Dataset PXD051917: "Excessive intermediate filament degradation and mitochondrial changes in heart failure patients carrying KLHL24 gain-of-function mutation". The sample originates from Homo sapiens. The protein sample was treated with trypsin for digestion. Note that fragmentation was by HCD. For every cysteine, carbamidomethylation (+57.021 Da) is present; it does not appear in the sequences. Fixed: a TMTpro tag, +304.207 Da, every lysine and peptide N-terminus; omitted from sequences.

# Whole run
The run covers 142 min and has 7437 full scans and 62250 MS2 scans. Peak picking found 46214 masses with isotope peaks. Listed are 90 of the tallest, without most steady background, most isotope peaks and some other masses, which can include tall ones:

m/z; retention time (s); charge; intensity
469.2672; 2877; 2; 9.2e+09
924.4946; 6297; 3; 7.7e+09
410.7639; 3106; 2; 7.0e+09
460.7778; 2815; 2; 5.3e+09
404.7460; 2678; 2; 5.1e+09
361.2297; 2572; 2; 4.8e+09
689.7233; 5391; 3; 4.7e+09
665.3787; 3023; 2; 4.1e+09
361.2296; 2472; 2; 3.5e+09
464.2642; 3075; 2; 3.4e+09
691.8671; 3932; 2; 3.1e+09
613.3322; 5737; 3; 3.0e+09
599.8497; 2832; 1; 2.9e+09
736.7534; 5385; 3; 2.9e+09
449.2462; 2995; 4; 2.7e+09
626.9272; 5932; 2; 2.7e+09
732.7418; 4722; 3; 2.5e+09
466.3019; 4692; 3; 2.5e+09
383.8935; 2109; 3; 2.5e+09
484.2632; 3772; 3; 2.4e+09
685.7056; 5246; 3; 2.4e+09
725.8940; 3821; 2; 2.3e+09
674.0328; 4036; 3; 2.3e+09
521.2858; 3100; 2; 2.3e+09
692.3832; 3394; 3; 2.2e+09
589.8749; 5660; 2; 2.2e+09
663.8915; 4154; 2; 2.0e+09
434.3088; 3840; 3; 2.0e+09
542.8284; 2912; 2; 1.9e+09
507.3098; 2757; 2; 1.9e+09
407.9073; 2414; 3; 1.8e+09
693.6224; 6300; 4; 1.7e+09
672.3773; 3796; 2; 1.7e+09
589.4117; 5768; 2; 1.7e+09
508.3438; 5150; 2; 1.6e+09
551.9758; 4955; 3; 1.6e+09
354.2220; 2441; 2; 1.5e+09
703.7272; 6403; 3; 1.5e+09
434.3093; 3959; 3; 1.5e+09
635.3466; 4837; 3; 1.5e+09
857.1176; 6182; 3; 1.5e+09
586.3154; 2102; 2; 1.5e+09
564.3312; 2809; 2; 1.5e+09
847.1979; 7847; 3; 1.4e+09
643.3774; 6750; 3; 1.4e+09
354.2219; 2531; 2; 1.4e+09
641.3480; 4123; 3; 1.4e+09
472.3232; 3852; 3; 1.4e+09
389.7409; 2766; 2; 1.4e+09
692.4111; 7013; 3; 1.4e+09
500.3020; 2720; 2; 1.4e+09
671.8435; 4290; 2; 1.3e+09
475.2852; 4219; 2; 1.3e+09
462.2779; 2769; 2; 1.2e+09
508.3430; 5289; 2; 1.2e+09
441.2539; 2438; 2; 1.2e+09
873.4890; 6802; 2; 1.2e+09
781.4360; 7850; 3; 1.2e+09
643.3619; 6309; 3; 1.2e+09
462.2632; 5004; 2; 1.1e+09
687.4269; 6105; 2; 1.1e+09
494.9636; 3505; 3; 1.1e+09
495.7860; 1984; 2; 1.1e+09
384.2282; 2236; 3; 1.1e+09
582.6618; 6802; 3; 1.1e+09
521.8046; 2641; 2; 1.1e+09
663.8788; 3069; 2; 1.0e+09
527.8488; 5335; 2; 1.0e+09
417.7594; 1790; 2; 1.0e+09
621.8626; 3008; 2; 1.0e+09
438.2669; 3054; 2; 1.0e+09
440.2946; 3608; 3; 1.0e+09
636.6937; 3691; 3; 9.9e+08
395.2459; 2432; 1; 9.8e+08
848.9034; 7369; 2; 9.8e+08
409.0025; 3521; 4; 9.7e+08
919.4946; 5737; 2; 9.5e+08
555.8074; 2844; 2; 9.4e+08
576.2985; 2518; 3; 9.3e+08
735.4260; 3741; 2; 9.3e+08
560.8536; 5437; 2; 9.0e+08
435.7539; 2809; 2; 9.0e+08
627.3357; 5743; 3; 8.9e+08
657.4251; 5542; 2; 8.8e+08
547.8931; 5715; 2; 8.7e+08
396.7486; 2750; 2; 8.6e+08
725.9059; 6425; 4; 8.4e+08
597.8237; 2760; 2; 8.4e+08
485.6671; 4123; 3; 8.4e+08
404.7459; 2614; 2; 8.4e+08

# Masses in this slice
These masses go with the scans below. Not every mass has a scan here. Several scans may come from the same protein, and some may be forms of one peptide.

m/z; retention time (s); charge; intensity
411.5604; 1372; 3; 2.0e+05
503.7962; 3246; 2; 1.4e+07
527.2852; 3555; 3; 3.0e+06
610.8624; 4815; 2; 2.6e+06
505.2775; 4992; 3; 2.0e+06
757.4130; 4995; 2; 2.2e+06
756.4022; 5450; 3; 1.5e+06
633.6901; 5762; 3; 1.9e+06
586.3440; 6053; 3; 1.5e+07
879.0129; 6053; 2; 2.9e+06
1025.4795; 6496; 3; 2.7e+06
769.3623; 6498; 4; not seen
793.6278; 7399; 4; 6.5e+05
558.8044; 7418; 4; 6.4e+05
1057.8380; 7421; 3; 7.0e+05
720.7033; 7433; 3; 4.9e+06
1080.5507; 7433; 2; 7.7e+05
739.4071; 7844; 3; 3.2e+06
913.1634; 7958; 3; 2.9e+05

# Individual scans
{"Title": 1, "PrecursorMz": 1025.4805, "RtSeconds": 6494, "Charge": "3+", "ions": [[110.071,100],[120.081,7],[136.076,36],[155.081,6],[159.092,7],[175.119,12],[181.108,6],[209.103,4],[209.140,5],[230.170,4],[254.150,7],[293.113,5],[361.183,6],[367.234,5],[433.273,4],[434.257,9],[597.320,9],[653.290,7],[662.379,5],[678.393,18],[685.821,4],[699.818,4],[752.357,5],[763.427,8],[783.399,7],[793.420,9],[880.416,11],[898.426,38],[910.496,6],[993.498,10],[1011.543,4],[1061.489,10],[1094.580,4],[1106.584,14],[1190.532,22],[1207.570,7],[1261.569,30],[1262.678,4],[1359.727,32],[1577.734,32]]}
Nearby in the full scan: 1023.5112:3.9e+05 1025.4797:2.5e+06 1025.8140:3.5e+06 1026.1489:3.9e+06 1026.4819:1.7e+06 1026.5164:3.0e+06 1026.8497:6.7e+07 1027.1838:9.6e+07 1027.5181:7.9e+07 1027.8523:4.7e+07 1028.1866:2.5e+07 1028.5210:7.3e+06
Match: EYWDYEAHVPSWGNQDDYQLVR (99%)
Marked peaks: y1 = 175.119, y5 = 678.393, y6 = 793.420, y10 = 1207.570, y13 = 1577.734, b1 = 434.257, b2 = 597.320, b3 = 783.399, b4 = 898.426, b5 = 1061.489, b6 = 1190.532, b7 = 1261.569, b8^2+ = 699.818, b4-H2O = 880.416, internal AH-CO = 181.108, internal AH = 209.103, internal YE = 293.113, immonium H = 110.071, immonium Y = 136.076, immonium W = 159.092

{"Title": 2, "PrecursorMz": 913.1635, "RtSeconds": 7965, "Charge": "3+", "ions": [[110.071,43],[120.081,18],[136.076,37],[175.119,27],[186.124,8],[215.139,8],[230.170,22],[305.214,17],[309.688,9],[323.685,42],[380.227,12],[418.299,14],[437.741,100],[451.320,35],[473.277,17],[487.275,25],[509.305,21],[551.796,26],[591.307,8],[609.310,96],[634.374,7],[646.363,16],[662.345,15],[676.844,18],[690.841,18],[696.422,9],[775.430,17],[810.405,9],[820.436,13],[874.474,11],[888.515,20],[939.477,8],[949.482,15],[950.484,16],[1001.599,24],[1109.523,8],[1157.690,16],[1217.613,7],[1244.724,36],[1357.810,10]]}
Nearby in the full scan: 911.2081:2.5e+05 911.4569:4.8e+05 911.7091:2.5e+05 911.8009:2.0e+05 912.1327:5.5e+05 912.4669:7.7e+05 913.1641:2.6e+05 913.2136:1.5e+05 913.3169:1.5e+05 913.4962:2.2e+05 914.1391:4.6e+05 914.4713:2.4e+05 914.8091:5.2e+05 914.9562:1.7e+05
Match: GFHLDVEDYLSGVLILASELSR (99%)
Marked peaks: y1 = 175.119, y5 = 591.307, y6 = 662.345, y7 = 775.430, y8 = 888.515, y9 = 1001.599, y11 = 1157.690, y12 = 1244.724, y13 = 1357.810, b2 = 509.305, b3 = 646.363, b3^2+ = 323.685, b4^2+ = 380.227, b5 = 874.474, b5^2+ = 437.741, b6^2+ = 487.275, b7^2+ = 551.796, b8 = 1217.613, b8^2+ = 609.310, b9^2+ = 690.841, b12-H2O^2+ = 810.405, immonium H = 110.071, immonium F = 120.081, immonium Y = 136.076, tag ion = 305.214

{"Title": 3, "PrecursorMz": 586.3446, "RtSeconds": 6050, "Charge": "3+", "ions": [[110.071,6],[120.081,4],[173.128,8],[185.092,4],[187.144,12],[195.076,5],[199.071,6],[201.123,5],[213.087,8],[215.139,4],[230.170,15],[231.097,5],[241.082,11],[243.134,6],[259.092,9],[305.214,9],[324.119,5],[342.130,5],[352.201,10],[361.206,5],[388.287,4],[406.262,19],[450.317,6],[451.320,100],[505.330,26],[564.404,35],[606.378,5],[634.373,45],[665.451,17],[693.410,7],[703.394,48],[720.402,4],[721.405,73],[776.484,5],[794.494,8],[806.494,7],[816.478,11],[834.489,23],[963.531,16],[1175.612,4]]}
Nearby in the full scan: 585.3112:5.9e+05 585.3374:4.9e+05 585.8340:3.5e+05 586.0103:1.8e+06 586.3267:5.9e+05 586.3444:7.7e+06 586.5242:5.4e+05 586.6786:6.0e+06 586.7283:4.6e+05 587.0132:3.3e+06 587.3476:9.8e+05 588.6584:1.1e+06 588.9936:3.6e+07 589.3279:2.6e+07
Match: TVESLEETLK (99%)
Marked peaks: y1 = 451.320, y2 = 564.404, y3 = 665.451, y4 = 794.494, b1 = 406.262, b2 = 505.330, b3 = 634.373, b4 = 721.405, b5 = 834.489, b6 = 963.531, y4-H2O = 776.484, b4-H2O = 703.394, b5-H2O = 816.478, b8-H2O = 1175.612, a3 = 606.378, a4 = 693.410, a5 = 806.494, internal SL-CO = 173.128, internal TL-CO = 187.144, internal SL = 201.123, internal ET-H2O = 213.087, internal TL = 215.139, internal ET = 231.097, internal EE-H2O = 241.082, internal LE = 243.134, internal EE = 259.092, tag ion = 305.214

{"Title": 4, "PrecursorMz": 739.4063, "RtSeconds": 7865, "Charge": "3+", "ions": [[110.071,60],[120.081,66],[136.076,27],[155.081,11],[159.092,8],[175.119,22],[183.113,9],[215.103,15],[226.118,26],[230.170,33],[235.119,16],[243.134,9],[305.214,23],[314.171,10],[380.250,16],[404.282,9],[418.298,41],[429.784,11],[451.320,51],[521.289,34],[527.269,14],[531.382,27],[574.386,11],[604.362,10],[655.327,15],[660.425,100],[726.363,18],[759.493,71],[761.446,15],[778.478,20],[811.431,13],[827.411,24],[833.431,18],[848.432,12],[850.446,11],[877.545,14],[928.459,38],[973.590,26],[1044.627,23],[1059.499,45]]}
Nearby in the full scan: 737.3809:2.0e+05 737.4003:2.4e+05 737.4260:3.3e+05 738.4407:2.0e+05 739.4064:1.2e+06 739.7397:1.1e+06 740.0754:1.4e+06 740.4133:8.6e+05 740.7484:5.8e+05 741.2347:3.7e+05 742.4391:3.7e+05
Match: IIEVVDAIMTTAQSHQR (99%)
Marked peaks: y1 = 175.119, y4 = 527.269, y5 = 655.327, y6 = 726.363, y7 = 827.411, y8 = 928.459, y9 = 1059.499, b1 = 418.298, b2 = 531.382, b3 = 660.425, b4 = 759.493, b6 = 973.590, b7 = 1044.627, internal VD = 215.103, internal IE = 243.134, internal VVD = 314.171, immonium H = 110.071, tag ion = 305.214

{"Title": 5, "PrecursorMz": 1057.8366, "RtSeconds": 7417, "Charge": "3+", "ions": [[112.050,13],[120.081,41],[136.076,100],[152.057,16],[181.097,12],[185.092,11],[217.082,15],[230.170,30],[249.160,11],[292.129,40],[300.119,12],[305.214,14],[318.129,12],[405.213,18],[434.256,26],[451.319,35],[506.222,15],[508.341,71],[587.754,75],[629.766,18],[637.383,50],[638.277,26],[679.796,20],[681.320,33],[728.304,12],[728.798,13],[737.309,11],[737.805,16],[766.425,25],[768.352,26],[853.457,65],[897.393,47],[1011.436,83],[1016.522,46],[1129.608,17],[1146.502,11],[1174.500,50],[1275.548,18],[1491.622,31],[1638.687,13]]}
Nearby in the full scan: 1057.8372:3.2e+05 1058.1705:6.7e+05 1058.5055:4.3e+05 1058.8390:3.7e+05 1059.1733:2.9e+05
Match: ESCSENYTTDFIYQLYSEEGK (99%)
Marked peaks: y1 = 451.319, y2 = 508.341, y3 = 637.383, y4 = 766.425, y5 = 853.457, y6 = 1016.522, y7 = 1129.608, b1 = 434.256, b3 = 681.320, b4 = 768.352, b5 = 897.393, b6 = 1011.436, b7 = 1174.500, b8 = 1275.548, b10 = 1491.622, b11 = 1638.687, a7 = 1146.502, internal SE = 217.082, internal YQ = 292.129, internal TTD-H2O = 300.119, internal TTD = 318.129, internal IYQ = 405.213, immonium F = 120.081, immonium Y = 136.076, tag ion = 305.214

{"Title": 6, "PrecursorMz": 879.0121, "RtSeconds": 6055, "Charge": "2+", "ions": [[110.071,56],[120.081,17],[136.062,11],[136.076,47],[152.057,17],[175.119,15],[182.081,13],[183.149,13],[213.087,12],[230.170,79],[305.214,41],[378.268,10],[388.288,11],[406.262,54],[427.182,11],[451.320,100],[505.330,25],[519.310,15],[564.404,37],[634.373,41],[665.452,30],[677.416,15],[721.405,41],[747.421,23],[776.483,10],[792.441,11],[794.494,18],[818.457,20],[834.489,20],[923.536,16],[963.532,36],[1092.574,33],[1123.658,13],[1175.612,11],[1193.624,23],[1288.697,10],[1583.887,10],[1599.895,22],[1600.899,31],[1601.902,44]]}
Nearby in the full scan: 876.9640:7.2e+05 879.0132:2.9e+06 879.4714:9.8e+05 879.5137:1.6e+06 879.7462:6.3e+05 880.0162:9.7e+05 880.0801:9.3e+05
The same neutral mass as scan 3, in a different charge state and at about the same time. Shared peaks include that scan's b3, b4, b5, b6, y1, y2, y3 and y4.
Match: TVESLEETLK (99%)
Marked peaks: y1 = 451.320, y2 = 564.404, y3 = 665.452, y4 = 794.494, y5 = 923.536, y7 = 1123.658, b1 = 406.262, b2 = 505.330, b3 = 634.373, b4 = 721.405, b5 = 834.489, b6 = 963.532, b7 = 1092.574, b8 = 1193.624, y4-H2O = 776.483, b8-H2O = 1175.612, b9-H2O = 1288.697, a1 = 378.268, tag ion = 305.214

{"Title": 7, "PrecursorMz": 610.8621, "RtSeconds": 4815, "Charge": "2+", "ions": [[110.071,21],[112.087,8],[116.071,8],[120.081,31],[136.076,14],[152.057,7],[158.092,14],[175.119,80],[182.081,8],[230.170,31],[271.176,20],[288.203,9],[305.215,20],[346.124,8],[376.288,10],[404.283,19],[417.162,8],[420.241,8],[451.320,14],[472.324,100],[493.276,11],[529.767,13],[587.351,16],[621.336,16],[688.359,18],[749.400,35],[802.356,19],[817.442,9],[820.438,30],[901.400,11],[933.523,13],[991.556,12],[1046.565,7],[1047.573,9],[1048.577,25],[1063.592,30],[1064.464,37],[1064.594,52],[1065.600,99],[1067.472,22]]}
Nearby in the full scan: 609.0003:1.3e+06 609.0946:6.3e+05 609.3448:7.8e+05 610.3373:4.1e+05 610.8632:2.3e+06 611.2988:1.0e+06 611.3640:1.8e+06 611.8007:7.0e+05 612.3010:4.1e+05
Match: VTEDALIR (99%)
Marked peaks: y1 = 175.119, y2 = 288.203, y4 = 472.324, y5 = 587.351, y7 = 817.442, b1 = 404.283, b4 = 749.400, b5 = 820.438, b6 = 933.523, y1-NH3 = 158.092, y2-NH3 = 271.176, a1 = 376.288, internal TED = 346.124, internal TEDA = 417.162, immonium R-NH3 = 112.087, tag ion = 305.215

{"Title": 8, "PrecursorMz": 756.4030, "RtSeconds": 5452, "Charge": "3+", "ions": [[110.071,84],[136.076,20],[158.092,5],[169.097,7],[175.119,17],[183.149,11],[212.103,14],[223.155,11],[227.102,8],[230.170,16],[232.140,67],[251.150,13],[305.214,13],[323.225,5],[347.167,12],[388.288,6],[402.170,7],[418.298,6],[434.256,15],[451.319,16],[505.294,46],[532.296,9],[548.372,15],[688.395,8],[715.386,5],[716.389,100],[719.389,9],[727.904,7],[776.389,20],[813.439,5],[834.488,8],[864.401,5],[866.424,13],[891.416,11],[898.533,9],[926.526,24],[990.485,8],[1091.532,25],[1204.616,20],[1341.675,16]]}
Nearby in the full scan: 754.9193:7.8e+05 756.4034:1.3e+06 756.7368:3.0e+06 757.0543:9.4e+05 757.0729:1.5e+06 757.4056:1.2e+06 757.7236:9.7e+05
Match: EAPNPIHLTVDTSLQN(+0.98)GR (99%)
Marked peaks: y1 = 175.119, y2 = 232.140, y3 = 347.167, y7 = 776.389, y8 = 891.416, y9 = 990.485, y10 = 1091.532, y11 = 1204.616, y12 = 1341.675, b1 = 434.256, b2 = 505.294, b4 = 716.389, b5 = 813.439, b6 = 926.526, b7^2+ = 532.296, y1-NH3 = 158.092, a4 = 688.395, a6 = 898.533, internal AP = 169.097, internal PN = 212.103, internal IH-CO = 223.155, internal IH = 251.150, immonium H = 110.071, tag ion = 305.214

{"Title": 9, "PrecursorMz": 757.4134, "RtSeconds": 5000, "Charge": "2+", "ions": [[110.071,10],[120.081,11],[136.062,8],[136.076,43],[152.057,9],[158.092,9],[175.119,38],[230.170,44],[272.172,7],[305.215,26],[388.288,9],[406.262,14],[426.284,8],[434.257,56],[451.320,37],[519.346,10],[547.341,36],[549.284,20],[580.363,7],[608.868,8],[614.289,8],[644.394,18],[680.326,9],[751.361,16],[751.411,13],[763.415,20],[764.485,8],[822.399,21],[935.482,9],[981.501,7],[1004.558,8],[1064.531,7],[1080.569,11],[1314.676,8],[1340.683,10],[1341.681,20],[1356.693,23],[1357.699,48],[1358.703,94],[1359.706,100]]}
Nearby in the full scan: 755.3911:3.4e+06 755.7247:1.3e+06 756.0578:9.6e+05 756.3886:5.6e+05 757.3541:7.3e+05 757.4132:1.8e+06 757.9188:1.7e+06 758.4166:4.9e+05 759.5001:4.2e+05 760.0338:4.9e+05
Match: EVTELAGYTAR (99%)
Marked peaks: y1 = 175.119, y7 = 751.411, y9 = 981.501, y10 = 1080.569, b1 = 434.257, b4 = 763.415, b7 = 1004.558, y1-NH3 = 158.092, y5-H2O = 549.284, a1 = 406.262, immonium Y = 136.076, tag ion = 305.215
Probably co-isolated: EDMAALEK/2 at m/z 757.92, with y1 = 451.320, y2 = 580.363, b3 = 680.326, b4 = 751.361, y4 = 764.485, b5 = 822.399, b6 = 935.482, b7 = 1064.531

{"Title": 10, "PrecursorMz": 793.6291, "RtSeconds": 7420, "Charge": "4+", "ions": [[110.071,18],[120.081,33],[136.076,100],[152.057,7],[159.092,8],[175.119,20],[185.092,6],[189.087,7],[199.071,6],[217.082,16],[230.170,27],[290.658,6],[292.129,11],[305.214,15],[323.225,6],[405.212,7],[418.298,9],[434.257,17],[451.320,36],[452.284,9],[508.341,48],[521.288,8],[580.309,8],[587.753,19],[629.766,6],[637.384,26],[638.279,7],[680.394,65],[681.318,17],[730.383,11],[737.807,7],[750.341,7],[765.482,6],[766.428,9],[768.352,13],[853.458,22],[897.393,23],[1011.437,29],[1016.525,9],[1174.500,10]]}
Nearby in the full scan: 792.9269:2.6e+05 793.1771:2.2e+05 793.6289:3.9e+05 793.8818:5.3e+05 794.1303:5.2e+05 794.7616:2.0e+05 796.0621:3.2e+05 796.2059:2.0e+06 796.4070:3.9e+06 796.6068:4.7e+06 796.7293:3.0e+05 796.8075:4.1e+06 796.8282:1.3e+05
Same neutral mass as scan 5, in a different charge state and at about the same time. Shared peaks include scan 5's b6, b7, y1, y2, y3, y4, y5 and y6.
Match: ESCSENYTTDFIYQLYSEEGK (99%)
Marked peaks: y1 = 451.320, y2 = 508.341, y3 = 637.384, y4 = 766.428, y5 = 853.458, y6 = 1016.525, b1 = 434.257, b2 = 521.288, b3 = 681.318, b4 = 768.352, b5 = 897.393, b6 = 1011.437, b7 = 1174.500, b4-H2O = 750.341, internal SE-CO = 189.087, internal SE-H2O = 199.071, internal SE = 217.082, internal YQ = 292.129, internal IYQ = 405.212, immonium F = 120.081, immonium Y = 136.076, tag ion = 305.214

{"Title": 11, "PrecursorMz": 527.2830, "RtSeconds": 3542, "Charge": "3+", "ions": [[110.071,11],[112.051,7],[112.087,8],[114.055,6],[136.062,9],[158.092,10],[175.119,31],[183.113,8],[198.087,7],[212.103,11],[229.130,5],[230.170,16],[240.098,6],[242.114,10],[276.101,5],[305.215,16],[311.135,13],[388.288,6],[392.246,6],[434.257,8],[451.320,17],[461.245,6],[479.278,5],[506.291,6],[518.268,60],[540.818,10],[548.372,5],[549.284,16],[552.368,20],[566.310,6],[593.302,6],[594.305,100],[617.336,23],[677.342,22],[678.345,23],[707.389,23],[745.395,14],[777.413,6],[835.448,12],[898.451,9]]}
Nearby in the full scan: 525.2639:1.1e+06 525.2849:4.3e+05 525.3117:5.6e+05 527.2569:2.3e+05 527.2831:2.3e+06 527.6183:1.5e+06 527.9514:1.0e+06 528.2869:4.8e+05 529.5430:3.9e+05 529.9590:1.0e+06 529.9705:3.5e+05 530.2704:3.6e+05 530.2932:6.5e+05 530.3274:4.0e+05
Match: SSDLQQVGGASAR (99%)
Marked peaks: y1 = 175.119, y5 = 461.245, y6 = 518.268, y7 = 617.336, y8 = 745.395, b1 = 392.246, b2 = 479.278, b3 = 594.305, b4 = 707.389, b5 = 835.448, y1-NH3 = 158.092, y2-NH3 = 229.130, a3 = 566.310, immonium R-NH3 = 112.087, tag ion = 305.215

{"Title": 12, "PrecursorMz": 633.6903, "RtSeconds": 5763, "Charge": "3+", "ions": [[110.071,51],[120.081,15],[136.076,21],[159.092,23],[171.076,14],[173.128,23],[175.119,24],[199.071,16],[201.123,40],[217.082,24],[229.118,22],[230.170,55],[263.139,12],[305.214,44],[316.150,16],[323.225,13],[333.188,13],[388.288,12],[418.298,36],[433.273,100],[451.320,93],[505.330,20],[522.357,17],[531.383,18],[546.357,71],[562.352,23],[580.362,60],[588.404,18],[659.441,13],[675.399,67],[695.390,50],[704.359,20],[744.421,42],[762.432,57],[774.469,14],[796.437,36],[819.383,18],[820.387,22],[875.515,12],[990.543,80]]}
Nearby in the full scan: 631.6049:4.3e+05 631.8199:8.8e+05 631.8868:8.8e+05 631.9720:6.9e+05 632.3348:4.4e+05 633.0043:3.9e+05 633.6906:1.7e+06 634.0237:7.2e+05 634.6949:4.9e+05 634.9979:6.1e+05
Match: QLESLDLTDEK (99%)
Marked peaks: y1 = 451.320, y2 = 580.362, y3 = 695.390, y4 = 796.437, b1 = 433.273, b2 = 546.357, b3 = 675.399, b4 = 762.432, b5 = 875.515, b6 = 990.543, y2-H2O = 562.352, b4-H2O = 744.421, internal SL-CO = 173.128, internal ES-H2O = 199.071, internal SL = 201.123, internal ES = 217.082, internal LD = 229.118, internal SLD = 316.150, tag ion = 305.214

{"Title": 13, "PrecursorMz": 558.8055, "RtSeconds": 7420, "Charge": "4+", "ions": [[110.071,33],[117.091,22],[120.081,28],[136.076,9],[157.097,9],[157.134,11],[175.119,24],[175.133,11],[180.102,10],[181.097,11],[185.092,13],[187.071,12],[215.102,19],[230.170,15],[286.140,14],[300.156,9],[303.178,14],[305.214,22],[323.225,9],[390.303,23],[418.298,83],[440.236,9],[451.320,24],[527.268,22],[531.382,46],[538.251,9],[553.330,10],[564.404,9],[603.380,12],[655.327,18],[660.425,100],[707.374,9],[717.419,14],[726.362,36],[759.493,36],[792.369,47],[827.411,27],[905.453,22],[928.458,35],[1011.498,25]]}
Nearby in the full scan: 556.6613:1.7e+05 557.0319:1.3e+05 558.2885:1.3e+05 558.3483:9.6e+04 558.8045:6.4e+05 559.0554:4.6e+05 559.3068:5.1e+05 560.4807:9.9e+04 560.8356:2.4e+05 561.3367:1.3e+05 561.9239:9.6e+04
Against scan 4, this peptide measures about 16.00 Da heavier. The peaks in common include that scan's b3, b4, y1, y4, y5, y6, y7 and y8.
Match: IIEVVDAIM(+15.99)TTAQSHQR (99%)
Marked peaks: y1 = 175.119, y2 = 303.178, y3 = 440.236, y4 = 527.268, y5 = 655.327, y6 = 726.362, y7 = 827.411, y8 = 928.458, y9^2+ = 538.251, b1 = 418.298, b2 = 531.382, b3 = 660.425, b4 = 759.493, y9-CH4SO = 1011.498, a1 = 390.303, internal DA = 187.071, internal VD = 215.102, internal VDA = 286.140, internal DAI = 300.156, immonium H = 110.071, tag ion = 305.214

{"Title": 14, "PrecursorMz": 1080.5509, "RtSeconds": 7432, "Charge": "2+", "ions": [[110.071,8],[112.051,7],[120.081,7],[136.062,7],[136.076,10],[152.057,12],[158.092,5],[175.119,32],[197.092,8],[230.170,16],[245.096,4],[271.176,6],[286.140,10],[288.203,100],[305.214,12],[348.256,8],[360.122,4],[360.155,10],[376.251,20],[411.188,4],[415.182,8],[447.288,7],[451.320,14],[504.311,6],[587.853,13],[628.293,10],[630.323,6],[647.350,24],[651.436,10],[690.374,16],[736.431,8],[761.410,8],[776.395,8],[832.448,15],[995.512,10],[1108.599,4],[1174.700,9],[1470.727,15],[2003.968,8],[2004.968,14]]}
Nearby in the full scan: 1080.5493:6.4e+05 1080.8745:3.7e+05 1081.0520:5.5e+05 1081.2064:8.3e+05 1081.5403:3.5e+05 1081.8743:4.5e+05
Match: AAGADAAYIFEEPFDIR (99%)
Marked peaks: y1 = 175.119, y2 = 288.203, y5 = 647.350, y6 = 776.395, y12 = 1470.727, b1 = 376.251, b2 = 447.288, b3 = 504.311, b5 = 690.374, b6 = 761.410, b7 = 832.448, b8 = 995.512, b9 = 1108.599, y1-NH3 = 158.092, y2-NH3 = 271.176, y5-NH3 = 630.323, a1 = 348.256, internal PFD = 360.155, immonium F = 120.081, immonium Y = 136.076, tag ion = 305.214

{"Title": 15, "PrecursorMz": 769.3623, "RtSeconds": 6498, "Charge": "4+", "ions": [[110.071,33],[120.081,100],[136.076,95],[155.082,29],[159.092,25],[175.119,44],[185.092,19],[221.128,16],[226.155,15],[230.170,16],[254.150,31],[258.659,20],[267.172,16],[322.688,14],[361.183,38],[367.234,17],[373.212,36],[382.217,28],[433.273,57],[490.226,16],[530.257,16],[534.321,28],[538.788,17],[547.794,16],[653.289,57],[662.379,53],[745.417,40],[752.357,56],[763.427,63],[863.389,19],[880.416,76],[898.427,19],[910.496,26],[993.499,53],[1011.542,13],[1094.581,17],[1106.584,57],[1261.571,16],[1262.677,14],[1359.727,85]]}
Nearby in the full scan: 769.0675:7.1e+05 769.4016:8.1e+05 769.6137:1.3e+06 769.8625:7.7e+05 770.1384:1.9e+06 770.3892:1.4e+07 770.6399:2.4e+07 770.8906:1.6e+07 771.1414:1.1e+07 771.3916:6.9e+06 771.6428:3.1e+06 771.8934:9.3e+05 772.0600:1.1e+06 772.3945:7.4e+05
The same neutral mass as scan 1, in a different charge state and at about the same time. Recurring here: that scan's b4, b7 and y1.
Match: EYWDYEAHVPSWGNQDDYQLVR (60%)
Marked peaks: y1 = 175.119, b4 = 898.427, b7 = 1261.571, b4-H2O = 880.416, immonium H = 110.071, immonium Y = 136.076, immonium W = 159.092

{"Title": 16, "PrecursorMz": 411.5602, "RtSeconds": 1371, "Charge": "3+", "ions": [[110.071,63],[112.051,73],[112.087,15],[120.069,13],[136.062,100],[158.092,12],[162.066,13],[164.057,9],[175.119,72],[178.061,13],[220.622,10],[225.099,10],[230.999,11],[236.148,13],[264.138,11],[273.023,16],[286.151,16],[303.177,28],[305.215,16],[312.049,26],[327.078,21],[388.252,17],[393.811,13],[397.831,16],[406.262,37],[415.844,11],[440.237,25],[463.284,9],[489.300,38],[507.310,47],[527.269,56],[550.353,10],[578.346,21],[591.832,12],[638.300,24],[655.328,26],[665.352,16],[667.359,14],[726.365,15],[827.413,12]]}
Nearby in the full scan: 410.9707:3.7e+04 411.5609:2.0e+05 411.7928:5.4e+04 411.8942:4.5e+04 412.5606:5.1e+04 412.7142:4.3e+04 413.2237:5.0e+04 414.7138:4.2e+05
Relative to scan 4, the neutral mass is about 983.54 Da lighter. Shared peaks include that scan's y1, y4, y5, y6 and y7.
Match: TTAQSHQR (99%)
Marked peaks: y1 = 175.119, y2 = 303.177, y3 = 440.237, y3^2+ = 220.622, y4 = 527.269, y4^2+ = 264.138, y5 = 655.328, y6 = 726.365, y7 = 827.413, b1 = 406.262, b2 = 507.310, b3 = 578.346, y1-NH3 = 158.092, y2-NH3 = 286.151, y5-NH3 = 638.300, b2-H2O = 489.300, a3 = 550.353, internal SH = 225.099, immonium H = 110.071, immonium R-NH3 = 112.087, tag ion = 305.215

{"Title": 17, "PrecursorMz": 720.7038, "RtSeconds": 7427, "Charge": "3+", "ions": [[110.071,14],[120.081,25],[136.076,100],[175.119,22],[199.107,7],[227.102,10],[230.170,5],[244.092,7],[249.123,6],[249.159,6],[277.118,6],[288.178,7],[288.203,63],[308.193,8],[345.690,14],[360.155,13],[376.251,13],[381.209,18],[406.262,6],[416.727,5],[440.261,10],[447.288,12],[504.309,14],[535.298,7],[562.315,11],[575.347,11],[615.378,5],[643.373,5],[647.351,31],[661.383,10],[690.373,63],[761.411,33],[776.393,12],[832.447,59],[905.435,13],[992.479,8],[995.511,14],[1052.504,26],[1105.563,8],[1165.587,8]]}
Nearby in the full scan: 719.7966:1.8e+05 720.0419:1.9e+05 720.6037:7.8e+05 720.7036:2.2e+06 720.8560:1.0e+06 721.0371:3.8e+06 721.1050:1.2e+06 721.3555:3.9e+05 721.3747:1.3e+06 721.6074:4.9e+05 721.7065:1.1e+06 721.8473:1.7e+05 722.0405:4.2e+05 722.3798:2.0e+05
The same neutral mass as scan 14, at another charge and at about the same time. Recurring here: scan 14's b5, b6, b7, b8, y1, y2, y5 and y6.
Match: AAGADAAYIFEEPFDIR (99%)
Marked peaks: y1 = 175.119, y2 = 288.203, y5 = 647.351, y6 = 776.393, y7 = 905.435, y8 = 1052.504, y9 = 1165.587, b1 = 376.251, b2 = 447.288, b3 = 504.309, b4 = 575.347, b5 = 690.373, b6 = 761.411, b7 = 832.447, b8 = 995.511, internal EP-CO = 199.107, internal EP = 227.102, internal GAD = 244.092, internal FE-CO = 249.123, internal FE = 277.118, internal PFD = 360.155, immonium F = 120.081, immonium Y = 136.076

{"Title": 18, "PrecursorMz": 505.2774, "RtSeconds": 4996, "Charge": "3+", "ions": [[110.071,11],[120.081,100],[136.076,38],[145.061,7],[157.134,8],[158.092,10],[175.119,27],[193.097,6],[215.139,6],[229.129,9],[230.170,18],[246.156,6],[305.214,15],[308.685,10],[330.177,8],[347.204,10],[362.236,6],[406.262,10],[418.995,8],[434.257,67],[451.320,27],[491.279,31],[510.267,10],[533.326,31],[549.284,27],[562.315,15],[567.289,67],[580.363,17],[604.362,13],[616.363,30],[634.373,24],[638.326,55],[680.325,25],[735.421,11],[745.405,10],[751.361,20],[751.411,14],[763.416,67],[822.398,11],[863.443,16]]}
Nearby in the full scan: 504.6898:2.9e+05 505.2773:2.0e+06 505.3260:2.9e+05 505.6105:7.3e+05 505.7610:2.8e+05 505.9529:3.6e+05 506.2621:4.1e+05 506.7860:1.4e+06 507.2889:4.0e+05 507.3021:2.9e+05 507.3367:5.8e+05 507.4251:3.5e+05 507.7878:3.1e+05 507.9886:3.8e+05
The same neutral mass as scan 9, in a different charge state and at about the same time. Recurring here: that scan's b1, b4, y1 and y7.
Match: EVTELAGYTAR (99%)
Marked peaks: y1 = 175.119, y2 = 246.156, y3 = 347.204, y4 = 510.267, y5 = 567.289, y6 = 638.326, y7 = 751.411, b1 = 434.257, b2 = 533.326, b3 = 634.373, b4 = 763.416, y1-NH3 = 158.092, y2-NH3 = 229.129, y3-NH3 = 330.177, y5-H2O = 549.284, b3-H2O = 616.363, b4-H2O = 745.405, a1 = 406.262, a4 = 735.421, immonium Y = 136.076, tag ion = 305.214

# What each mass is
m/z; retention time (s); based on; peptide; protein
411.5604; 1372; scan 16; TTAQSHQR; PFKP (or a close relative)
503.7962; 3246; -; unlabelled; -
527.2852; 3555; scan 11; SSDLQQVGGASAR; EIF3F
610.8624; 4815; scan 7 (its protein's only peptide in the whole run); VTEDALIR; PDE12 (rests on one peptide)
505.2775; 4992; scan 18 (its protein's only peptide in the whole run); EVTELAGYTAR; ABCD1 (or a close relative) (rests on one peptide)
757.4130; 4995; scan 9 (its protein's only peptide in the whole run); EVTELAGYTAR; ABCD1 (or a close relative) (rests on one peptide)
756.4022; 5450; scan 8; EAPNPIHLTVDTSLQN(+0.98)GR; EIF3F
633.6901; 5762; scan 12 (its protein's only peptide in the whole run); QLESLDLTDEK; FAM118B (rests on one peptide)
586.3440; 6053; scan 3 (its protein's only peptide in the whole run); TVESLEETLK; PTGR1 (rests on one peptide)
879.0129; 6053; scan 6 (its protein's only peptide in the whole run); TVESLEETLK; PTGR1 (rests on one peptide)
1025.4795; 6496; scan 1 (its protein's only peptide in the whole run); EYWDYEAHVPSWGNQDDYQLVR; CSNK2A2 (rests on one peptide)
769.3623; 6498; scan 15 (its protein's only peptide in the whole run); EYWDYEAHVPSWGNQDDYQLVR (uncertain); CSNK2A2, if the peptide is right (rests on one peptide)
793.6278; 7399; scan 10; ESCSENYTTDFIYQLYSEEGK; PFKP
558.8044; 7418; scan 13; IIEVVDAIM(+15.99)TTAQSHQR; PFKP
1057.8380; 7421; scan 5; ESCSENYTTDFIYQLYSEEGK; PFKP
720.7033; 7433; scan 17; AAGADAAYIFEEPFDIR; PFKP
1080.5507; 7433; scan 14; AAGADAAYIFEEPFDIR; PFKP
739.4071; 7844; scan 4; IIEVVDAIMTTAQSHQR; PFKP
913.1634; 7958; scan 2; GFHLDVEDYLSGVLILASELSR; TSN

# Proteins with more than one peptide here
- Scans 4, 5, 10, 13, 14, 16 and 17: 4 peptides of ATP-dependent 6-phosphofructokinase, platelet type (PFKP, Q01813). These scans cover residues 194-210, 597-613 and 639-659 of its 784 residues. 1 of the peptides could also come from a close relative.
- Scans 8 and 11: 2 peptides of Eukaryotic translation initiation factor 3 subunit F (EIF3F, O00303). These scans cover residues 193-210 and 266-278 of its 357 residues.